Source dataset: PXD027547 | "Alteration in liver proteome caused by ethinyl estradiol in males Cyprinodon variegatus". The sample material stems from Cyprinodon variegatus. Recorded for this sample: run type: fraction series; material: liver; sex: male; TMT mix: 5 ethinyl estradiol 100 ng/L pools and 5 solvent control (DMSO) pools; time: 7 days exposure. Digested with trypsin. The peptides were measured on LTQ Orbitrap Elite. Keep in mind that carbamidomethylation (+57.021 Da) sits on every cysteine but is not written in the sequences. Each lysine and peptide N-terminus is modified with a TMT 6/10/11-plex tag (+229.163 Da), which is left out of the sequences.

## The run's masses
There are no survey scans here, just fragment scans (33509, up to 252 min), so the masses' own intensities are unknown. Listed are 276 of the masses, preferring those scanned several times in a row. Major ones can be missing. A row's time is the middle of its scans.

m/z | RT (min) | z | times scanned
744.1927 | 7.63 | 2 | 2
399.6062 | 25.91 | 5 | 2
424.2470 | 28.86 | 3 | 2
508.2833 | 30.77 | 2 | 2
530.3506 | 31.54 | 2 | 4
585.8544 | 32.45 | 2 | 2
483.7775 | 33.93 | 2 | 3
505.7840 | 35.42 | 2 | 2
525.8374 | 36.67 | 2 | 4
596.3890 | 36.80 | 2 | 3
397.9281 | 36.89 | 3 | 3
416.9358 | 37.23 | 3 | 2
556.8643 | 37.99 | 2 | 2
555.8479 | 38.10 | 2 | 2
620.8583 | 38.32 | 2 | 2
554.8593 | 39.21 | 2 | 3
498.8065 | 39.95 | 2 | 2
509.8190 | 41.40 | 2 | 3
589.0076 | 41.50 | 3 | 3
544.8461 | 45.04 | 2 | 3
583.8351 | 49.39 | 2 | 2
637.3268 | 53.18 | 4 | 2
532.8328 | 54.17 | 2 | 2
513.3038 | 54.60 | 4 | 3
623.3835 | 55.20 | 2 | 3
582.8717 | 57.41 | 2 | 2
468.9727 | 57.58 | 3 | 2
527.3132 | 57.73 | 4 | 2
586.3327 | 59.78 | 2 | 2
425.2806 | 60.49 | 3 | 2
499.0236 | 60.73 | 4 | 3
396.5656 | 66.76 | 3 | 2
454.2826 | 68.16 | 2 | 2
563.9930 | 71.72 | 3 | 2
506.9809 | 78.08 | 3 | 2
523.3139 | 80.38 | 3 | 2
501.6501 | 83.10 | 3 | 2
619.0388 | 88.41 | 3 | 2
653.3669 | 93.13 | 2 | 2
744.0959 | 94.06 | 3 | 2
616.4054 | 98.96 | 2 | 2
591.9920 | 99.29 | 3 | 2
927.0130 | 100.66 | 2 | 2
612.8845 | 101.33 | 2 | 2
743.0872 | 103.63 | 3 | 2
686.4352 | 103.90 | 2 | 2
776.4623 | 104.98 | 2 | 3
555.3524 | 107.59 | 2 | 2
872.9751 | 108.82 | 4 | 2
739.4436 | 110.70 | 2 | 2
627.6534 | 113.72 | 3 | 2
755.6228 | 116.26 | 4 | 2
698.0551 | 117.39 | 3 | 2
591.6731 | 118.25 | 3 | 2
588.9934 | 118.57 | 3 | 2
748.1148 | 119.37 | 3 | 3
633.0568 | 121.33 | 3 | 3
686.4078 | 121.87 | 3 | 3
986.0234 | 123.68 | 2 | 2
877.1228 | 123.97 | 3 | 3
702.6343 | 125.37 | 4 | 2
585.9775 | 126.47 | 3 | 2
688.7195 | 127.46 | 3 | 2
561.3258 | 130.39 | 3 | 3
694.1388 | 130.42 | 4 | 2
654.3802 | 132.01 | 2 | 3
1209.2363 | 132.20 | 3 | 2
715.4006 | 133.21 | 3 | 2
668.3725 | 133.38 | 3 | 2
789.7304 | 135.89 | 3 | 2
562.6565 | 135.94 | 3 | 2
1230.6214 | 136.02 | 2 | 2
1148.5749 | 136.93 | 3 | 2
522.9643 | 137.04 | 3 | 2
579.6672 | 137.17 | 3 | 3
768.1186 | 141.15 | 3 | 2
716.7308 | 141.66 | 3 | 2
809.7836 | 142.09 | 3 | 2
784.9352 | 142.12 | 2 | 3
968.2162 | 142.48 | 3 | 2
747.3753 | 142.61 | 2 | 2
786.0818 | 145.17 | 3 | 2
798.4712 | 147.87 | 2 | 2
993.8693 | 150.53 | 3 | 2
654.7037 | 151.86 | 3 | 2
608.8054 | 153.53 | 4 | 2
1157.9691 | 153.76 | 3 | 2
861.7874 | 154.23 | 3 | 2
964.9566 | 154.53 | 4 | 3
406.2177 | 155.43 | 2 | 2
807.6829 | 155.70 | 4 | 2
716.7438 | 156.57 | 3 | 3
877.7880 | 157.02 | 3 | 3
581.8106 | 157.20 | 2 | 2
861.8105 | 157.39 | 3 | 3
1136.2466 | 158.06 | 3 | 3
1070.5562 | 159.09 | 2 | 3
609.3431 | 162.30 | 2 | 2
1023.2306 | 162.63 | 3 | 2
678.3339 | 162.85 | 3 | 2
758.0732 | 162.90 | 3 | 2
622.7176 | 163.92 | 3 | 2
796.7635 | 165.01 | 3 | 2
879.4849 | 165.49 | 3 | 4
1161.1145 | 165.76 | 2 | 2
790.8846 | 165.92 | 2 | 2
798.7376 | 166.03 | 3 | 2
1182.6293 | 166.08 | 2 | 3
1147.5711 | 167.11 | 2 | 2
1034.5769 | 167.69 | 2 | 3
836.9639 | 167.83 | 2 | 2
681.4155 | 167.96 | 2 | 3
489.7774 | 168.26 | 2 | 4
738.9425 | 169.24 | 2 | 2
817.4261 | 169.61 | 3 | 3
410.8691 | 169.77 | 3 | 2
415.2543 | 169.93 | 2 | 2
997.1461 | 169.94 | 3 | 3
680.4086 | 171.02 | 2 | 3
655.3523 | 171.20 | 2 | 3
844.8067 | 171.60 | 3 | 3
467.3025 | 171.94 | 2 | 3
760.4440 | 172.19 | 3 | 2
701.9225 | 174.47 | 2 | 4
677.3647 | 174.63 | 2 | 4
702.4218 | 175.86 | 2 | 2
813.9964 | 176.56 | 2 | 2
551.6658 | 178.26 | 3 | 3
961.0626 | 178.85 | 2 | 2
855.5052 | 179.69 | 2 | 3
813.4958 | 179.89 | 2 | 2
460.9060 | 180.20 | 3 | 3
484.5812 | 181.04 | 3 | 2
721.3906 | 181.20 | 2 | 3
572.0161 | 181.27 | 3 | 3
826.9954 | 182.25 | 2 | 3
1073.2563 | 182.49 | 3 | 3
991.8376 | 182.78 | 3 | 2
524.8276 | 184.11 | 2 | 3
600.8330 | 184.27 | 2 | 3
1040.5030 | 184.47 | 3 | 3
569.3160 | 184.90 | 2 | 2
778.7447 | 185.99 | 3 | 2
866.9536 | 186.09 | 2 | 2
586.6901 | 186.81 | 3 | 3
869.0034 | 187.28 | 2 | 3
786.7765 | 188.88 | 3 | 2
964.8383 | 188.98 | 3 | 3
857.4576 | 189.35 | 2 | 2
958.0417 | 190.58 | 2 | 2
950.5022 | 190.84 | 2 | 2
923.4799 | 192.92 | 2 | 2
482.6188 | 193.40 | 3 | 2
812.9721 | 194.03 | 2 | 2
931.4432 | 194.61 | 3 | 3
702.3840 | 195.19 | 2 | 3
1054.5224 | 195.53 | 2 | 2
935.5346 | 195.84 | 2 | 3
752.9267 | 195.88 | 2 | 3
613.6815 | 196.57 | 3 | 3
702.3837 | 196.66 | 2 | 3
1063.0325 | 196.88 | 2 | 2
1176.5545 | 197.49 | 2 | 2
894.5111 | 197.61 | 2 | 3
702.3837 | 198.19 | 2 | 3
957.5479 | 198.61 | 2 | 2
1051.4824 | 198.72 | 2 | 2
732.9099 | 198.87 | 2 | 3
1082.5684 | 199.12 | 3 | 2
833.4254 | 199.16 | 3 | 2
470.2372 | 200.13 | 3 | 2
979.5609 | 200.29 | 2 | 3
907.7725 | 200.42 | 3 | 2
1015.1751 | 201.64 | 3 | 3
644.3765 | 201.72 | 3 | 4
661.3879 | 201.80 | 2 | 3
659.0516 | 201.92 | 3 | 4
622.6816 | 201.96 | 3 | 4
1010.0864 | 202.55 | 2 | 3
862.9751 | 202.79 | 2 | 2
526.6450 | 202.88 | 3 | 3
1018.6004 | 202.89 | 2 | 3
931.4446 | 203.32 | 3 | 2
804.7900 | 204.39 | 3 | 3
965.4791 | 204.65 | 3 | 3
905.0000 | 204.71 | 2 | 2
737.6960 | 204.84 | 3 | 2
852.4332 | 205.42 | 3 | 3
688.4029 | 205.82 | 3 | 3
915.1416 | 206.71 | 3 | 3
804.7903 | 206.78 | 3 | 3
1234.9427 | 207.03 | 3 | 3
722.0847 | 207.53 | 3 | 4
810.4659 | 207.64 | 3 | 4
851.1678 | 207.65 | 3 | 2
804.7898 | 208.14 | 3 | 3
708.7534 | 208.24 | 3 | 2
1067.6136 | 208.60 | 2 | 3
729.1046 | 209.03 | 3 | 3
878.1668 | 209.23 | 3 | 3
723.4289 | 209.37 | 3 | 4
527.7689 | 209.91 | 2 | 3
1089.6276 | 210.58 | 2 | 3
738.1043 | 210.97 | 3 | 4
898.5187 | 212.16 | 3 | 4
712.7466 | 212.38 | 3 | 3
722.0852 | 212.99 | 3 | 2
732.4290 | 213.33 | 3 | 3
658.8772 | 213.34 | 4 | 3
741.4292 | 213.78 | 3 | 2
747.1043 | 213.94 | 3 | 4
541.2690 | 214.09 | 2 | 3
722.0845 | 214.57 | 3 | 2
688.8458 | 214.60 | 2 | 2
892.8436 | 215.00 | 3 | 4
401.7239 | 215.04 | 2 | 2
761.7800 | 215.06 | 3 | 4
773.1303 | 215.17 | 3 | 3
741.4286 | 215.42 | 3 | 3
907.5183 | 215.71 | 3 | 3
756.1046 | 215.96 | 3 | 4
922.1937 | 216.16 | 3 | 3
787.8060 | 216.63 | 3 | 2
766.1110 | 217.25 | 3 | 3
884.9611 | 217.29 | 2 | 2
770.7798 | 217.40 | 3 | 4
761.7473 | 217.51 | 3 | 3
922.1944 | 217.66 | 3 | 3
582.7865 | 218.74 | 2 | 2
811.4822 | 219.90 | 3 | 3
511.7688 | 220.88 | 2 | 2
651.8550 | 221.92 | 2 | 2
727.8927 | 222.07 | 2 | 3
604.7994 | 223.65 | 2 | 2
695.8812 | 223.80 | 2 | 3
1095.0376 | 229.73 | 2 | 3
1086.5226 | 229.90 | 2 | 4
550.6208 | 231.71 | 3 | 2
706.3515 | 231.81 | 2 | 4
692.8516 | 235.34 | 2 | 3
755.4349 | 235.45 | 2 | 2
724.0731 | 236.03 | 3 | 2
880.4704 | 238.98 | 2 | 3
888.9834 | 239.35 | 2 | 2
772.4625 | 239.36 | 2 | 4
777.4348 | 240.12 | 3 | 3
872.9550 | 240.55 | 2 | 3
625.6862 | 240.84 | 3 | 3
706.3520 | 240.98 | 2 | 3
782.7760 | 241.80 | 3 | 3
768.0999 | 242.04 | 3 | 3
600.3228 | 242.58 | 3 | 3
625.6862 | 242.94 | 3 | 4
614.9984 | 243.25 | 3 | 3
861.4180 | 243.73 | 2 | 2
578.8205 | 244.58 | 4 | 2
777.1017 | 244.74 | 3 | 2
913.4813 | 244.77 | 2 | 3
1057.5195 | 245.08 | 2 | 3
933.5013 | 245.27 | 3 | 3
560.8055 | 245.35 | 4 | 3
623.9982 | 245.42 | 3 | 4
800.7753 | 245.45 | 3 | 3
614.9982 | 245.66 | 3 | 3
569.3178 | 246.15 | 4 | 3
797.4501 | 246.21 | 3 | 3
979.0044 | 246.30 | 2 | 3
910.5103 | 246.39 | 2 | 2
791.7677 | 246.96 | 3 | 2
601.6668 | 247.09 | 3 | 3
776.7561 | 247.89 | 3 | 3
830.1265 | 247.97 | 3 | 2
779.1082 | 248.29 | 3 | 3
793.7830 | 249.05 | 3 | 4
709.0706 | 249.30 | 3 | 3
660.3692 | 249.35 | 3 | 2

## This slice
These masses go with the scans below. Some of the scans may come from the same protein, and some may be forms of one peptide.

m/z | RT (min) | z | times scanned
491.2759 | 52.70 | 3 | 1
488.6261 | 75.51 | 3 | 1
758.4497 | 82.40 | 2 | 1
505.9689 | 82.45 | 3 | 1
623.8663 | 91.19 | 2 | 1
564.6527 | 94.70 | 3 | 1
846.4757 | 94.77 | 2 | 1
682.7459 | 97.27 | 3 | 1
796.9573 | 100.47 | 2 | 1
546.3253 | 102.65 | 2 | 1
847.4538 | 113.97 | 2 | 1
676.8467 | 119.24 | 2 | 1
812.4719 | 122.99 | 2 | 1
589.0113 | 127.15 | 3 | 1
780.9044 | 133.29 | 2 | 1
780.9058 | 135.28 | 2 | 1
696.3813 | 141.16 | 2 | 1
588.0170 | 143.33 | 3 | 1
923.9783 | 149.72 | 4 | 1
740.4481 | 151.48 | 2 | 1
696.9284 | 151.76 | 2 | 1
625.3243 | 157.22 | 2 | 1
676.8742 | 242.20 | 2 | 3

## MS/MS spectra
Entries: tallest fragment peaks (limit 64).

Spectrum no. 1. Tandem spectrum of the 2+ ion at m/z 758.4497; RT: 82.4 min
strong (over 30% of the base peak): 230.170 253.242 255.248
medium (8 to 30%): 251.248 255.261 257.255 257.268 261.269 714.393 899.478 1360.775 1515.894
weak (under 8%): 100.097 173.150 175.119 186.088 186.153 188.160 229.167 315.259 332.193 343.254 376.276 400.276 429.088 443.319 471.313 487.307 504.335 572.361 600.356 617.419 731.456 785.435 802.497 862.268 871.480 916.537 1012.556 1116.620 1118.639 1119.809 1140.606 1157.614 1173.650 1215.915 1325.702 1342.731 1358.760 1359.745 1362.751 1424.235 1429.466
Labelled peaks: 376.276 [y(1) +K] | 504.335 [y(2) +Q] | 617.419 [y(3) +L] | 731.456 [y(4) +N] | 802.497 [y(5) +A] | 916.537 [y(6) +N] | 1116.620 [y(8) +AE] | 1173.650 [y(9) +G] | 343.254 [b(1) +I] | 400.276 [b(2) +G] | 471.313 [b(3) +A] | 600.356 [b(4) +E] | 714.393 [b(5) +N] | 785.435 [b(6) +A] | 899.478 [b(7) +N] | 1012.556 [b(8) +L] | 487.307 [y(2)-NH3] | 315.259 [a(1)] | 443.319 [a(3)] | 572.361 [a(4)] | 871.480 [a(7)] | 1515.894 [precursor] | 230.170 [tag ion]
Best candidate: IGAENANLQK
Confidence: near certain, 99%
From: Carbonic anhydrase (A0A3Q2G2H2)

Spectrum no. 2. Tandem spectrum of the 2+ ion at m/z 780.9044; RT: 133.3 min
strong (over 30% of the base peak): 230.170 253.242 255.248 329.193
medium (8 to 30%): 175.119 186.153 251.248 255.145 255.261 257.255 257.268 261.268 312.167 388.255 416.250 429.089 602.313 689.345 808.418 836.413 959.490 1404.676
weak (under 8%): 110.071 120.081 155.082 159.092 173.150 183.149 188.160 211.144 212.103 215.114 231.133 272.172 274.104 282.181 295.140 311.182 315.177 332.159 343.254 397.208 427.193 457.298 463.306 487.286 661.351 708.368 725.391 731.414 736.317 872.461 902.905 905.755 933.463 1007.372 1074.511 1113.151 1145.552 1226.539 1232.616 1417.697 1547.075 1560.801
Labelled peaks: 175.119 [y(1) +R] | 272.172 [y(2) +P] | 329.193 [y(3) +G] | 725.391 [y(7)] | 872.461 [y(8) +F] | 959.490 [y(9) +S] | 1074.511 [y(10) +D] | 1145.552 [y(11) +A] | 416.250 [b(1) +W] | 487.286 [b(2) +A] | 602.313 [b(3) +D] | 689.345 [b(4) +S] | 836.413 [b(5) +F] | 933.463 [b(6) +P] | 1232.616 [b(9) +IAN[Deamidated]] | 255.145 [y(2)-NH3] | 311.182 [y(3)-H2O] | 312.167 [y(3)-NH3] | 427.193 [y(4)-NH3] | 708.368 [y(7)-NH3] | 388.255 [a(1)] | 661.351 [a(4)] | 808.418 [a(5)] | 1560.801 [precursor] | 274.104 [int ADS] | 282.181 [int PIA] | 332.159 [int SFP] | 397.208 [int PIAN[Deamidated]] | 120.081 [F immonium] | 159.092 [W immonium] | 230.170 [tag ion]
Best candidate: WADSFPIAN[Deamidated]GPR
Confidence: near certain, 99%
From: Carbonic anhydrase (A0A3Q2G2H2)

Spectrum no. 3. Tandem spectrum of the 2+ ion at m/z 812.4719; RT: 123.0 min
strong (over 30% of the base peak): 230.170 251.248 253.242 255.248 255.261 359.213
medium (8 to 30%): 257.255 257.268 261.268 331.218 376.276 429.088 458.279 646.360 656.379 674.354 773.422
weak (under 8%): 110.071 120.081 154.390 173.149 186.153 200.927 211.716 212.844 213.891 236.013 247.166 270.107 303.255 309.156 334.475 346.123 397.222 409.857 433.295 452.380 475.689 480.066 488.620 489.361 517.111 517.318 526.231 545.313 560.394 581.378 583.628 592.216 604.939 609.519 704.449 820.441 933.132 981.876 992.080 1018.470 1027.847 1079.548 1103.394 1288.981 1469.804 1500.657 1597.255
Labelled peaks: 376.276 [y(1) +K] | 489.361 [y(2) +I] | 560.394 [y(3) +A] | 704.449 [y(5) +GS] | 359.213 [b(1) +E] | 458.279 [b(2) +V] | 545.313 [b(3) +S] | 674.354 [b(4) +E] | 773.422 [b(5) +V] | 331.218 [a(1)] | 517.318 [a(3)] | 646.360 [a(4)] | 120.081 [F immonium] | 230.170 [tag ion]
Best candidate: EVSEVFGSAIK
Confidence: near certain, 99%
From: a variant or close relative of C3/C5 convertase (A0A3Q2CA44)

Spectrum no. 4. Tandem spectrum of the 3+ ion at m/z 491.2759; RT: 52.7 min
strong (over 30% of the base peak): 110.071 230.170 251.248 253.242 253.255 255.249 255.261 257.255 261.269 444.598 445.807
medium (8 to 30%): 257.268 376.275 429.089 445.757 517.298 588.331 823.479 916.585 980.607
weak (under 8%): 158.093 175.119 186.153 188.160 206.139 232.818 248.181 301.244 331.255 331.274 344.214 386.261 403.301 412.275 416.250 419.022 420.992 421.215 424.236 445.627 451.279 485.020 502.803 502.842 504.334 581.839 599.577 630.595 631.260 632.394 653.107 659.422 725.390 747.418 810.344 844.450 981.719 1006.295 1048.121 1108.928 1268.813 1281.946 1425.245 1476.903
Labelled peaks: 376.275 [y(1) +K] | 504.334 [y(2) +Q] | 632.394 [y(3) +Q] | 747.418 [y(4) +D] | 416.250 [b(1) +W] | 517.298 [b(2) +T] | 588.331 [b(3) +A] | 725.390 [b(4) +H] | 110.071 [H immonium] | 230.170 [tag ion]
Best candidate: WTAHDQQK
Confidence: very likely, 90%
From: Biotinidase (A0A3Q2D155)

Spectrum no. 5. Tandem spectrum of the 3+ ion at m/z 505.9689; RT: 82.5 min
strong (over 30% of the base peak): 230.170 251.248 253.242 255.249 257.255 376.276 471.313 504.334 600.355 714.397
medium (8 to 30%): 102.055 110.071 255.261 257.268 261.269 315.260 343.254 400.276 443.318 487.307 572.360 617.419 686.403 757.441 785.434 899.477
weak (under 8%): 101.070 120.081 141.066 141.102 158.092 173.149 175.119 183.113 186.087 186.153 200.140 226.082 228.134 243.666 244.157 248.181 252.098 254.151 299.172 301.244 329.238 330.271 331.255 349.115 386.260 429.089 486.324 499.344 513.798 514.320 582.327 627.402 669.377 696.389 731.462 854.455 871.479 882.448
The same neutral mass as scan 1, at another charge and at about the same time. The peaks in common include scan 1's b(4), b(5), b(6), b(7), y(1), y(2), y(3) and y(4).
Labelled peaks: 376.276 [y(1) +K] | 504.334 [y(2) +Q] | 617.419 [y(3) +L] | 731.462 [y(4) +N] | 343.254 [b(1) +I] | 400.276 [b(2) +G] | 471.313 [b(3) +A] | 600.355 [b(4) +E] | 714.397 [b(5) +N] | 785.434 [b(6) +A] | 899.477 [b(7) +N] | 486.324 [y(2)-H2O] | 487.307 [y(2)-NH3] | 244.157 [y(2)-NH3++] | 696.389 [b(5)-H2O] | 882.448 [b(7)-NH3] | 315.260 [a(1)] | 443.318 [a(3)] | 572.360 [a(4)] | 686.403 [a(5)] | 757.441 [a(6)] | 871.479 [a(7)] | 158.092 [int NA-CO] | 186.087 [int NA] | 200.140 [int NL-CO] | 228.134 [int NL] | 299.172 [int ANL] | 101.070 [Q immonium] | 102.055 [E immonium] | 230.170 [tag ion]
Best candidate: IGAENANLQK
Confidence: near certain, 99%
From: Carbonic anhydrase (A0A3Q2G2H2)

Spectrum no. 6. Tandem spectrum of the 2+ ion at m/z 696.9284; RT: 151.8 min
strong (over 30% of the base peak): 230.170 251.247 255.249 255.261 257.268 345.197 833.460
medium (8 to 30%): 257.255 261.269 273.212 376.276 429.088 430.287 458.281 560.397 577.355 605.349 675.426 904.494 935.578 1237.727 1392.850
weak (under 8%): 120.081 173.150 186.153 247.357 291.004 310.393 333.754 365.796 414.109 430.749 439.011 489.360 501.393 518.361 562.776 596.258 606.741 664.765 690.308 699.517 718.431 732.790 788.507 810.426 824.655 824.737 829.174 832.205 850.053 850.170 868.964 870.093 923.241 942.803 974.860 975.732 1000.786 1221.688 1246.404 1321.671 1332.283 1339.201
Labelled peaks: 376.276 [y(1) +K] | 489.360 [y(2) +L] | 560.397 [y(3) +A] | 675.426 [y(4) +D] | 788.507 [y(5) +L] | 935.578 [y(6) +F] | 345.197 [b(1) +D] | 458.281 [b(2) +I] | 605.349 [b(3) +F] | 718.431 [b(4) +L] | 833.460 [b(5) +D] | 904.494 [b(6) +A] | 430.287 [a(2)] | 577.355 [a(3)] | 1392.850 [precursor] | 120.081 [F immonium] | 230.170 [tag ion]
Best candidate: DIFLDALK
Confidence: near certain, 99%
From: UDP-glucuronosyltransferase (A0A3Q2CUY6)

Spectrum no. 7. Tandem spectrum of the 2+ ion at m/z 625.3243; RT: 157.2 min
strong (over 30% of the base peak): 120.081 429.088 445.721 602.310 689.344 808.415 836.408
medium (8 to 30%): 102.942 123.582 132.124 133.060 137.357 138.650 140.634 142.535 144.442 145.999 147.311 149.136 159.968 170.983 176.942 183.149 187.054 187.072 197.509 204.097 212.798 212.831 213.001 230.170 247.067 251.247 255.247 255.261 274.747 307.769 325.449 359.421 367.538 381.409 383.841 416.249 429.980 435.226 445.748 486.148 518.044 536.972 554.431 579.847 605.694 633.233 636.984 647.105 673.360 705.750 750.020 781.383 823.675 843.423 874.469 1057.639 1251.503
Relative to scan 2, this peptide measures about 311.16 Da lighter. Shared peaks include scan 2's b(1), b(3), b(4) and b(5).
Labelled peaks: 133.060 [y(1) +N] | 204.097 [y(2) +A] | 416.249 [b(1) +W] | 602.310 [b(3) +AD] | 689.344 [b(4) +S] | 836.408 [b(5) +F] | 187.072 [y(2)-NH3] | 808.415 [a(5)] | 120.081 [F immonium] | 230.170 [tag ion]
Best candidate: WADSFPIAN
Confidence: near certain, 99%
From: Carbonic anhydrase (A0A3Q2G2H2)

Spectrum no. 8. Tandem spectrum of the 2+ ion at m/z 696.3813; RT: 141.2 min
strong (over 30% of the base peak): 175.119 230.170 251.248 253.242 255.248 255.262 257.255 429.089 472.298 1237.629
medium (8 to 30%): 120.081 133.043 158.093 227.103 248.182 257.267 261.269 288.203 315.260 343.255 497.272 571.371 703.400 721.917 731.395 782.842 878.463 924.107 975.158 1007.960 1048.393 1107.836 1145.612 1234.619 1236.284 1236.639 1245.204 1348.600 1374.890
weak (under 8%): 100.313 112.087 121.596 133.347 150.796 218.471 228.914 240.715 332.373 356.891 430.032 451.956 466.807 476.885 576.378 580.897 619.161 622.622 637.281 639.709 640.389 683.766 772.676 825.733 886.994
Labelled peaks: 175.119 [y(1) +R] | 288.203 [y(2) +L] | 343.255 [b(1) +L] | 472.298 [b(2) +E] | 571.371 [b(3) +V] | 731.395 [b(4) +C] | 878.463 [b(5) +F] | 158.093 [y(1)-NH3] | 497.272 [y(4)-NH3] | 315.260 [a(1)] | 703.400 [a(4)] | 112.087 [R-NH3 immonium] | 120.081 [F immonium] | 133.043 [C(cam) immonium] | 230.170 [tag ion]
Best candidate: LEVCFPELR
Confidence: very likely, 95%
From: Protein phosphatase 1 regulatory subunit 3G (A0A3Q2CMW1)

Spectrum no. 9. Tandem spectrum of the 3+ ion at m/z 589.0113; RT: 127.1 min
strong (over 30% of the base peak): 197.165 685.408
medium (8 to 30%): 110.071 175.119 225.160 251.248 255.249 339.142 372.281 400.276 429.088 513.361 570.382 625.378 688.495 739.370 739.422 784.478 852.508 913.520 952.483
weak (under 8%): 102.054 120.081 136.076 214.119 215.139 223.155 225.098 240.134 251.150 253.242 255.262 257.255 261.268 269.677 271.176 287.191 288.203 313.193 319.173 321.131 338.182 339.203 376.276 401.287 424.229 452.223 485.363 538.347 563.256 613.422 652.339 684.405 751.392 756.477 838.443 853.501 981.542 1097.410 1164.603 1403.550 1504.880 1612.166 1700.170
Labelled peaks: 175.119 [y(1) +R] | 288.203 [y(2) +L] | 401.287 [y(3) +I] | 538.347 [y(4) +H] | 269.677 [y(4)++] | 625.378 [y(5) +S] | 313.193 [y(5)++] | 739.422 [y(6) +N] | 852.508 [y(7) +L] | 981.542 [y(8) +E] | 287.191 [b(1) +G] | 400.276 [b(2) +L] | 513.361 [b(3) +L] | 570.382 [b(4) +G] | 685.408 [b(5) +D] | 784.478 [b(6) +V] | 913.520 [b(7) +E] | 271.176 [y(2)-NH3] | 372.281 [a(2)] | 485.363 [a(3)] | 756.477 [a(6)] | 223.155 [int HI-CO] | 225.098 [int SH] | 251.150 [int HI] | 321.131 [int NSH-H2O] | 338.182 [int SHI] | 339.142 [int NSH] | 452.223 [int LNSH] | 102.054 [E immonium] | 110.071 [H immonium]
Best candidate: GLLGDVELNSHILR
Confidence: near certain, 99%
From: Beta-galactosidase (A0A3Q2DDQ5)

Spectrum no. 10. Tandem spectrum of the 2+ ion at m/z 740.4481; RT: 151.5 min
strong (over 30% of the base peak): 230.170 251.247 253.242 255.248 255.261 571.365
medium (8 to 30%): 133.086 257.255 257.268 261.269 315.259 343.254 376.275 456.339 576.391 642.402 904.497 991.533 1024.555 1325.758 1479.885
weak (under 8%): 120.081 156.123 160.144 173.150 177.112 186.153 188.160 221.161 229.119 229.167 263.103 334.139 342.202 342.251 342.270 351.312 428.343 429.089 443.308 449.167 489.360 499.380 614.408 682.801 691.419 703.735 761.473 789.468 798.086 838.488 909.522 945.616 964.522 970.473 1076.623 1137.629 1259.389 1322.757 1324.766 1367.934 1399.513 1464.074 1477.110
Labelled peaks: 376.275 [y(1) +K] | 489.360 [y(2) +I] | 576.391 [y(3) +S] | 691.419 [y(4) +D] | 838.488 [y(5) +F] | 909.522 [y(6) +A] | 1024.555 [y(7) +D] | 1137.629 [y(8) +I] | 343.254 [b(1) +L] | 456.339 [b(2) +I] | 571.365 [b(3) +D] | 642.402 [b(4) +A] | 789.468 [b(5) +F] | 904.497 [b(6) +D] | 991.533 [b(7) +S] | 315.259 [a(1)] | 428.343 [a(2)] | 614.408 [a(4)] | 761.473 [a(5)] | 1479.885 [precursor] | 334.139 [int DAF] | 449.167 [int DAFD] | 120.081 [F immonium] | 230.170 [tag ion]
Best candidate: LIDAFDSIK
Confidence: near certain, 99%
From: Carbonic anhydrase (A0A3Q2G2H2)

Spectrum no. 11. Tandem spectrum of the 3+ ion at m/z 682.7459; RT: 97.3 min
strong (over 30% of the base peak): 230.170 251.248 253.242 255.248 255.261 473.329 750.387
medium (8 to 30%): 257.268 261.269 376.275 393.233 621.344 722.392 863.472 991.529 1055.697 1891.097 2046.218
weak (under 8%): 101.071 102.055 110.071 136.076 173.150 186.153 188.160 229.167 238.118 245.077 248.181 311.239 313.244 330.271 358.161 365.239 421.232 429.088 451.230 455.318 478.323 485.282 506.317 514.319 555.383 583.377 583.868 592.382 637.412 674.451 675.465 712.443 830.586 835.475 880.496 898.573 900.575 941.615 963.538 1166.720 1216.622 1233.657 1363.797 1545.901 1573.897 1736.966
Labelled peaks: 376.275 [y(1) +K] | 473.329 [y(2) +P] | 830.586 [y(3) +K] | 1055.697 [y(5) +PQ] | 592.382 [y(6)++ +Q] | 393.233 [b(1) +Y] | 506.317 [b(2) +L] | 621.344 [b(3) +D] | 750.387 [b(4) +E] | 863.472 [b(5) +I] | 991.529 [b(6) +Q] | 1573.897 [b(9) +PQK] | 455.318 [y(2)-H2O] | 941.615 [y(4)-NH3] | 1166.720 [y(6)-NH3] | 583.868 [y(6)-NH3++] | 365.239 [a(1)] | 478.323 [a(2)] | 722.392 [a(4)] | 835.475 [a(5)] | 963.538 [a(6)] | 1545.901 [a(9)] | 2046.218 [precursor] | 358.161 [int LDE] | 583.377 [int PQK] | 101.071 [Q immonium] | 102.055 [E immonium] | 136.076 [Y immonium] | 230.170 [tag ion]
Best candidate: YLDEIQPQKPK
Confidence: near certain, 99%
From: Beta-galactosidase (A0A3Q2DDQ5)

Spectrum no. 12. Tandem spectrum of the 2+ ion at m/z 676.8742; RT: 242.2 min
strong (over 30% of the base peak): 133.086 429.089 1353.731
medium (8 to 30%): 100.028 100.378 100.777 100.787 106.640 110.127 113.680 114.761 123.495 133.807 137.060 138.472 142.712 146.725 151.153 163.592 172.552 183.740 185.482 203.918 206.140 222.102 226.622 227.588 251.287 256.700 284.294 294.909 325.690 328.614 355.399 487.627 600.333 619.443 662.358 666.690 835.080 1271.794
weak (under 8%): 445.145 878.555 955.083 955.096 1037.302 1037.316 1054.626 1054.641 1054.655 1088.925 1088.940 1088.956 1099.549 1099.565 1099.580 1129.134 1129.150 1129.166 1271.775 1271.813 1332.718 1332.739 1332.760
Labelled peaks: nothing assigned
Best candidate: unknown

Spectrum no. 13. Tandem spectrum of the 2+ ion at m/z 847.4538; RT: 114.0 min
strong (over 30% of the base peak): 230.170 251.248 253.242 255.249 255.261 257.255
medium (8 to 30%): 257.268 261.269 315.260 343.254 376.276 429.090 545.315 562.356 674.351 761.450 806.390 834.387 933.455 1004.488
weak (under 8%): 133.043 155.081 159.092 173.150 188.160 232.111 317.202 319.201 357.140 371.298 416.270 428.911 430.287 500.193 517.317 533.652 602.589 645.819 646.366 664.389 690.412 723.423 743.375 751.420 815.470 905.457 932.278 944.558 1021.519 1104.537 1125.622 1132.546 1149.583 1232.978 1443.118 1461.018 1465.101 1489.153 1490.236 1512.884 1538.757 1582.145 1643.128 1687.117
Labelled peaks: 376.276 [y(1) +K] | 562.356 [y(2) +W] | 690.412 [y(3) +Q] | 761.450 [y(4) +A] | 1149.583 [y(7) +ECV] | 343.254 [b(1) +I] | 430.287 [b(2) +S] | 545.315 [b(3) +D] | 674.351 [b(4) +E] | 834.387 [b(5) +C] | 933.455 [b(6) +V] | 1004.488 [b(7) +A] | 1132.546 [b(8) +Q] | 315.260 [a(1)] | 517.317 [a(3)] | 806.390 [a(5)] | 905.457 [a(6)] | 133.043 [C(cam) immonium] | 159.092 [W immonium] | 230.170 [tag ion]
Best candidate: ISDECVAQWK
Confidence: near certain, 99%
From: Tyrosine--tRNA ligase (A0A3Q2FZ91)

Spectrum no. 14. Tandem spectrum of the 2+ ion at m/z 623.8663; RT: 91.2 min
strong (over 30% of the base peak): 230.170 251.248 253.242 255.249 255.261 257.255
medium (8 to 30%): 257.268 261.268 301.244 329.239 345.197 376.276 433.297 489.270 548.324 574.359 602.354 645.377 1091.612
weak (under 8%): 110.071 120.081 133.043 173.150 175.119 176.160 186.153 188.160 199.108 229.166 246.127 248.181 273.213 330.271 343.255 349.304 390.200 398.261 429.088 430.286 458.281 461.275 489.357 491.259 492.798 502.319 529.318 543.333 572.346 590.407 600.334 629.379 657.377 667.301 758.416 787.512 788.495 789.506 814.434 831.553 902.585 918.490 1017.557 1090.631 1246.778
Labelled peaks: 376.276 [y(1) +K] | 433.297 [y(2) +G] | 548.324 [y(3) +N[Deamidated]] | 645.377 [y(4) +P] | 918.490 [y(6) +CL] | 329.239 [b(1) +V] | 489.270 [b(2) +C] | 602.354 [b(3) +L] | 814.434 [b(5) +PN[Deamidated]] | 301.244 [a(1)] | 461.275 [a(2)] | 574.359 [a(3)] | 133.043 [C(cam) immonium] | 230.170 [tag ion]
Best candidate: VCLPN[Deamidated]GK
Confidence: near certain, 99%
From: C3/C5 convertase (A0A3Q2CA44)

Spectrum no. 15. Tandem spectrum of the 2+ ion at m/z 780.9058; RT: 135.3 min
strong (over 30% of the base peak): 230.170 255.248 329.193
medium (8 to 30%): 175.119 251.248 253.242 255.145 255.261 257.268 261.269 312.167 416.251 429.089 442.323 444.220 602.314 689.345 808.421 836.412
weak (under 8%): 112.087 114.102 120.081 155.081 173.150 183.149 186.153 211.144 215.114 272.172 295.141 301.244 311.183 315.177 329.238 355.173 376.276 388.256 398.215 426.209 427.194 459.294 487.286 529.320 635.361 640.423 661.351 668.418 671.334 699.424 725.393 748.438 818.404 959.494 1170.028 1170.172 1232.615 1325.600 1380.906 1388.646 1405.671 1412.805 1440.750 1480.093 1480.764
Same precursor as scan 2, but 2 min later. The peaks in common include that scan's b(4), b(5), b(9), y(1), y(2), y(3), y(7) and y(9).
Labelled peaks: 175.119 [y(1) +R] | 272.172 [y(2) +P] | 329.193 [y(3) +G] | 444.220 [y(4) +N[Deamidated]] | 725.393 [y(7) +PIA] | 959.494 [y(9) +SF] | 416.251 [b(1) +W] | 487.286 [b(2) +A] | 602.314 [b(3) +D] | 689.345 [b(4) +S] | 836.412 [b(5) +F] | 1232.615 [b(9)] | 255.145 [y(2)-NH3] | 311.183 [y(3)-H2O] | 312.167 [y(3)-NH3] | 426.209 [y(4)-H2O] | 427.194 [y(4)-NH3] | 671.334 [b(4)-H2O] | 818.404 [b(5)-H2O] | 388.256 [a(1)] | 459.294 [a(2)] | 661.351 [a(4)] | 808.421 [a(5)] | 155.081 [int GP] | 183.149 [int PI-CO] | 211.144 [int PI] | 112.087 [R-NH3 immonium] | 120.081 [F immonium] | 230.170 [tag ion]
Best candidate: WADSFPIAN[Deamidated]GPR
Confidence: near certain, 99%
From: Carbonic anhydrase (A0A3Q2G2H2)

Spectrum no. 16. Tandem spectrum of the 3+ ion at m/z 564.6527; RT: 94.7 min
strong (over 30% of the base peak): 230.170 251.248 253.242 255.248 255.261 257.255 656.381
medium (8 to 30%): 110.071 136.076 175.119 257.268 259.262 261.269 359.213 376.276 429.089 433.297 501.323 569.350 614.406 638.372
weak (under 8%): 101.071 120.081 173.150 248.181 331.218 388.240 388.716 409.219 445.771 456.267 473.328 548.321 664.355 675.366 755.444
Labelled peaks: 376.276 [y(1) +K] | 433.297 [y(2) +G] | 359.213 [b(1) +E] | 456.267 [b(2) +P] | 569.350 [b(3) +I] | 656.381 [b(4) +S] | 755.444 [b(5) +V] | 675.366 [y(4)-NH3] | 638.372 [b(4)-H2O] | 331.218 [a(1)] | 101.071 [Q immonium] | 230.170 [tag ion]
Best candidate: EPISVSSAQMGK
Confidence: near certain, 99%
From: Carbonic anhydrase (A0A3Q2G2H2)

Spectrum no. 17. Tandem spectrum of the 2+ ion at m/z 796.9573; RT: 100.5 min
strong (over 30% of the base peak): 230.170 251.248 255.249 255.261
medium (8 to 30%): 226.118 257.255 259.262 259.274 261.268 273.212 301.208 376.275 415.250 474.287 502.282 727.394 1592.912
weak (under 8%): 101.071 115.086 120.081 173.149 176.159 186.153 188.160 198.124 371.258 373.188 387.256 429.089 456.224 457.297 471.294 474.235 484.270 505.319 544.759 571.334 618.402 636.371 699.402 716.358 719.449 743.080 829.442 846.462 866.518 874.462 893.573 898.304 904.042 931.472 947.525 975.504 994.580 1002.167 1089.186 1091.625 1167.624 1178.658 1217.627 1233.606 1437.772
Labelled peaks: 376.275 [y(1) +K] | 505.319 [y(2) +E] | 618.402 [y(3) +L] | 719.449 [y(4) +T] | 866.518 [y(5) +F] | 994.580 [y(6) +Q] | 1091.625 [y(7) +P] | 1178.658 [y(8) +S] | 301.208 [b(1) +A] | 415.250 [b(2) +N] | 502.282 [b(3) +S] | 727.394 [b(5) +PQ] | 874.462 [b(6) +F] | 975.504 [b(7) +T] | 1217.627 [b(9) +LE] | 484.270 [b(3)-H2O] | 273.212 [a(1)] | 387.256 [a(2)] | 474.287 [a(3)] | 699.402 [a(5)] | 846.462 [a(6)] | 1592.912 [precursor] | 373.188 [int PQF] | 474.235 [int PQFT] | 716.358 [int PQFTLE] | 101.071 [Q immonium] | 120.081 [F immonium] | 230.170 [tag ion]
Best candidate: ANSPQFTLEK
Confidence: near certain, 99%
From: Beta-galactosidase (A0A3Q2DDQ5)

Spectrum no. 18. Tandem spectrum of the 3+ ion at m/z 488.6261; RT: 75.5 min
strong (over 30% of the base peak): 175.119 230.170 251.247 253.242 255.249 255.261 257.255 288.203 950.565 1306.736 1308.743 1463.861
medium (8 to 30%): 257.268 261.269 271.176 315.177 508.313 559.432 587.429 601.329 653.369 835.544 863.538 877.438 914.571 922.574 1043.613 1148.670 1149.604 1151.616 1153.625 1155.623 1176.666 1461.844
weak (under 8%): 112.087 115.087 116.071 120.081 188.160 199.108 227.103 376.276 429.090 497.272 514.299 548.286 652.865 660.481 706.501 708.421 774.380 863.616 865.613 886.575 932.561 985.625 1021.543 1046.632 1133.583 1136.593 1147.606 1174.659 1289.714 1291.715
Labelled peaks: 175.119 [y(1) +R] | 288.203 [y(2) +L] | 514.299 [y(4) +PE] | 601.329 [y(5) +S] | 877.438 [y(7) +FE] | 587.429 [b(1) +K] | 863.538 [b(3) +FE] | 950.565 [b(4) +S] | 1176.666 [b(6) +PE] | 271.176 [y(2)-NH3] | 497.272 [y(4)-NH3] | 932.561 [b(4)-H2O] | 559.432 [a(1)] | 706.501 [a(2)] | 835.544 [a(3)] | 922.574 [a(4)] | 1148.670 [a(6)] | 1463.861 [precursor] | 112.087 [R-NH3 immonium] | 120.081 [F immonium] | 230.170 [tag ion]
Best candidate: KFESPELR
Confidence: near certain, 99%
From: Tyrosine--tRNA ligase (A0A3Q2FZ91)

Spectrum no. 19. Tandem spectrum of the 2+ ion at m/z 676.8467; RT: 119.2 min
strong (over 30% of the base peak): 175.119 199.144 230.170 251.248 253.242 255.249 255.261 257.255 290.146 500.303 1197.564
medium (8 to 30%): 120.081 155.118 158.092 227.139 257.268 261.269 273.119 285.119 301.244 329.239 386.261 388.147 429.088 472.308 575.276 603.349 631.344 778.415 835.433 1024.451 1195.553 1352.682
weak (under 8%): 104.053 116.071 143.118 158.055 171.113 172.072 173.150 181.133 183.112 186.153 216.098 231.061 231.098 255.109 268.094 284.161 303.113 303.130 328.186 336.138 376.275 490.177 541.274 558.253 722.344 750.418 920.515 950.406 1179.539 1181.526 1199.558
Labelled peaks: 175.119 [y(1) +R] | 290.146 [y(2) +D] | 575.276 [y(5) +GID] | 722.344 [y(6) +F] | 1024.451 [y(9) +GNM] | 329.239 [b(1) +V] | 386.261 [b(2) +G] | 500.303 [b(3) +N] | 631.344 [b(4) +M] | 778.415 [b(5) +F] | 835.433 [b(6) +G] | 158.092 [y(1)-NH3] | 273.119 [y(2)-NH3] | 388.147 [y(3)-NH3] | 558.253 [y(5)-NH3] | 950.406 [y(8)-NH3] | 301.244 [a(1)] | 472.308 [a(3)] | 603.349 [a(4)] | 750.418 [a(5)] | 1352.682 [precursor] | 303.113 [int GNM] | 336.138 [int MFG] | 104.053 [M immonium] | 120.081 [F immonium] | 230.170 [tag ion]
Best candidate: VGNMFGIDDR
Confidence: near certain, 99%
From: C3/C5 convertase (A0A3Q2CA44)

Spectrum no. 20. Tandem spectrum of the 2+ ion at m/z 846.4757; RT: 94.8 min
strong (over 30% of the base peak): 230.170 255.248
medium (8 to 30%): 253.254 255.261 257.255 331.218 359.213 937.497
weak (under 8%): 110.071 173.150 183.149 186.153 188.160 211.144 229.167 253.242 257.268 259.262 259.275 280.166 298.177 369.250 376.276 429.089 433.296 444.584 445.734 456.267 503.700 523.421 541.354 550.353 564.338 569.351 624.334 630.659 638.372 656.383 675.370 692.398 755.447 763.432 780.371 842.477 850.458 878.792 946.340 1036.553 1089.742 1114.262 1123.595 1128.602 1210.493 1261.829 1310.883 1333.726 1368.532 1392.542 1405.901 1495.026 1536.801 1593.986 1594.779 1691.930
Same neutral mass as scan 16, in a different charge state and at about the same time. Shared peaks include that scan's b(1), b(2), b(3), b(4), b(5), y(1) and y(2).
Labelled peaks: 376.276 [y(1) +K] | 433.296 [y(2) +G] | 564.338 [y(3) +M] | 692.398 [y(4) +Q] | 763.432 [y(5) +A] | 850.458 [y(6) +S] | 937.497 [y(7) +S] | 1036.553 [y(8) +V] | 1123.595 [y(9) +S] | 1333.726 [y(11) +PI] | 359.213 [b(1) +E] | 456.267 [b(2) +P] | 569.351 [b(3) +I] | 656.383 [b(4) +S] | 755.447 [b(5) +V] | 842.477 [b(6) +S] | 1128.602 [b(9) +SAQ] | 675.370 [y(4)-NH3] | 638.372 [b(4)-H2O] | 331.218 [a(1)] | 541.354 [a(3)] | 1691.930 [precursor] | 280.166 [int PIS-H2O] | 298.177 [int PIS] | 230.170 [tag ion]
Best candidate: EPISVSSAQMGK
Confidence: near certain, 99%
From: Carbonic anhydrase (A0A3Q2G2H2)

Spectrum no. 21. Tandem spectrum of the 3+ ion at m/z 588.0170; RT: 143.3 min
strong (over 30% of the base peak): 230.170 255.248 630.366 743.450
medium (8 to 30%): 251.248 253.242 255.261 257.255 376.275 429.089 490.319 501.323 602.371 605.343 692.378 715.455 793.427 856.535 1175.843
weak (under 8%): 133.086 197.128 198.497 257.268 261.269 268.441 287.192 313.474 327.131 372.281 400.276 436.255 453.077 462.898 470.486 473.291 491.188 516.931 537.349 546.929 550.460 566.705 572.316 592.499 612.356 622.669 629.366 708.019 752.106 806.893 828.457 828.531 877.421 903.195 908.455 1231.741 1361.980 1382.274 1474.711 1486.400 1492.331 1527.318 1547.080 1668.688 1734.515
Labelled peaks: 376.275 [y(1) +K] | 490.319 [y(2) +N] | 605.343 [y(3) +D] | 692.378 [y(4) +S] | 793.427 [y(5) +T] | 287.192 [b(1) +G] | 400.276 [b(2) +I] | 501.323 [b(3) +T] | 630.366 [b(4) +E] | 743.450 [b(5) +L] | 856.535 [b(6) +L] | 473.291 [y(2)-NH3] | 612.356 [b(4)-H2O] | 372.281 [a(2)] | 602.371 [a(4)] | 715.455 [a(5)] | 230.170 [tag ion]
Best candidate: GITELLLTSDNK
Confidence: near certain, 99%
From: Beta-galactosidase (A0A3Q2DDQ5)

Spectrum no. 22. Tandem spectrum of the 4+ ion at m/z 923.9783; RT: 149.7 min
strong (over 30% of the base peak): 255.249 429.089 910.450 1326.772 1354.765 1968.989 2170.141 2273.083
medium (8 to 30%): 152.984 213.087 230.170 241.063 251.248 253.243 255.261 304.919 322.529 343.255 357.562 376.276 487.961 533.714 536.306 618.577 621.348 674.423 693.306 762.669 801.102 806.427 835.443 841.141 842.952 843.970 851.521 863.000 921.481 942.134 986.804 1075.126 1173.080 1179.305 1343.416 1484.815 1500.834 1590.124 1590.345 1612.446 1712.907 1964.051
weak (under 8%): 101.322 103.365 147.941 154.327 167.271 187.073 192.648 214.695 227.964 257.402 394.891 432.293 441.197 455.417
Labelled peaks: 376.276 [y(1) +K] | 536.306 [y(2) +C] | 910.450 [y(6)] | 343.255 [b(1) +I] | 621.348 [b(9)++] | 1354.765 [b(10) +I] | 806.427 [b(12)++ +PC] | 1712.907 [b(13) +T] | 2273.083 [b(18)] | 1326.772 [a(10)] | 230.170 [tag ion]
Best candidate: ISDVARPICIPCTQETSDALNLVGESTCK
Confidence: very likely, 90%
From: C3/C5 convertase (A0A3Q2CA44)

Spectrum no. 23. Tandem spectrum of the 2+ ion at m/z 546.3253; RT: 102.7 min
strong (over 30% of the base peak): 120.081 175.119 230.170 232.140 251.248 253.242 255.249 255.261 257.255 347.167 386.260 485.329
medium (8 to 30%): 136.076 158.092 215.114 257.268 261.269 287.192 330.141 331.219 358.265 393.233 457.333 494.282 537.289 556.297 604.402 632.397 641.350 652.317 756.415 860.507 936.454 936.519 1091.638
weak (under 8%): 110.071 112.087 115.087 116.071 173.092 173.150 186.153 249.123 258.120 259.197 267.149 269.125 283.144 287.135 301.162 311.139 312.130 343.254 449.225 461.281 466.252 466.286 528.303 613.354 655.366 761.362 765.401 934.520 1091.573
Labelled peaks: 175.119 [y(1) +R] | 232.140 [y(2) +G] | 347.167 [y(3) +N[Deamidated]] | 287.192 [b(1) +G] | 386.260 [b(2) +V] | 485.329 [b(3) +V] | 632.397 [b(4) +F] | 860.507 [b(6) +IN[Deamidated]] | 158.092 [y(1)-NH3] | 215.114 [y(2)-NH3] | 330.141 [y(3)-NH3] | 259.197 [a(1)] | 358.265 [a(2)] | 457.333 [a(3)] | 604.402 [a(4)] | 1091.638 [precursor] | 112.087 [R-NH3 immonium] | 120.081 [F immonium] | 230.170 [tag ion]
Best candidate: GVVFIN[Deamidated]GR
Confidence: near certain, 99%
From: Beta-galactosidase (A0A3Q2DDQ5)

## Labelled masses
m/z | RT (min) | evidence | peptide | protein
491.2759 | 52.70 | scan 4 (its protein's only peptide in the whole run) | WTAHDQQK | Biotinidase (A0A3Q2D155) (rests on one peptide)
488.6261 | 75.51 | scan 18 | KFESPELR | Tyrosine--tRNA ligase (A0A3Q2FZ91)
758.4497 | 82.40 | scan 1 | IGAENANLQK | Carbonic anhydrase (A0A3Q2G2H2)
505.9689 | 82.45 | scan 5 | IGAENANLQK | Carbonic anhydrase (A0A3Q2G2H2)
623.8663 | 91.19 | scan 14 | VCLPN[Deamidated]GK | C3/C5 convertase (A0A3Q2CA44)
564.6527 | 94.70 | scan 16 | EPISVSSAQMGK | Carbonic anhydrase (A0A3Q2G2H2)
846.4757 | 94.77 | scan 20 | EPISVSSAQMGK | Carbonic anhydrase (A0A3Q2G2H2)
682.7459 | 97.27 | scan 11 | YLDEIQPQKPK | Beta-galactosidase (A0A3Q2DDQ5)
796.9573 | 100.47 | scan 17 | ANSPQFTLEK | Beta-galactosidase (A0A3Q2DDQ5)
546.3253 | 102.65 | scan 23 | GVVFIN[Deamidated]GR | Beta-galactosidase (A0A3Q2DDQ5)
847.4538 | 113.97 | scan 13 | ISDECVAQWK | Tyrosine--tRNA ligase (A0A3Q2FZ91)
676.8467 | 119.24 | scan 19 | VGNMFGIDDR | C3/C5 convertase (A0A3Q2CA44)
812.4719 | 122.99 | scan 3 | EVSEVFGSAIK | a variant or close relative of C3/C5 convertase (A0A3Q2CA44)
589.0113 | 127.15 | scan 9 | GLLGDVELNSHILR | Beta-galactosidase (A0A3Q2DDQ5)
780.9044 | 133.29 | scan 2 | WADSFPIAN[Deamidated]GPR | Carbonic anhydrase (A0A3Q2G2H2)
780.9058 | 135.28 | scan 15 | WADSFPIAN[Deamidated]GPR | Carbonic anhydrase (A0A3Q2G2H2)
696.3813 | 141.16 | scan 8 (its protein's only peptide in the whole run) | LEVCFPELR | Protein phosphatase 1 regulatory subunit 3G (A0A3Q2CMW1) (rests on one peptide)
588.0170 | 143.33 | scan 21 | GITELLLTSDNK | Beta-galactosidase (A0A3Q2DDQ5)
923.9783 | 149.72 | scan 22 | ISDVARPICIPCTQETSDALNLVGESTCK | C3/C5 convertase (A0A3Q2CA44)
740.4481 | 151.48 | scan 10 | LIDAFDSIK | Carbonic anhydrase (A0A3Q2G2H2)
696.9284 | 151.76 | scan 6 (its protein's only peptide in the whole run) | DIFLDALK | UDP-glucuronosyltransferase (A0A3Q2CUY6) (rests on one peptide)
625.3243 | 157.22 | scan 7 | WADSFPIAN | Carbonic anhydrase (A0A3Q2G2H2)
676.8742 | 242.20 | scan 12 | unknown | -

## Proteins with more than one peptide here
- Scans 1, 2, 5, 7, 10, 15, 16 and 20: 5 peptides of Carbonic anhydrase (A0A3Q2G2H2). These scans cover residues 16-27, 149-167 and 213-224 of its 260 residues.
- Scans 3, 14, 19 and 22: 4 peptides of C3/C5 convertase (A0A3Q2CA44) or of its close relatives.
- Scans 9, 11, 17, 21 and 23: 5 peptides of Beta-galactosidase (A0A3Q2DDQ5). These scans cover residues 51-60, 225-236, 263-273, 507-520 and 580-587 of its 642 residues.
- Scans 13 and 18: 2 peptides of Tyrosine--tRNA ligase (A0A3Q2FZ91). These scans cover residues 327-334 and 498-507 of its 529 residues.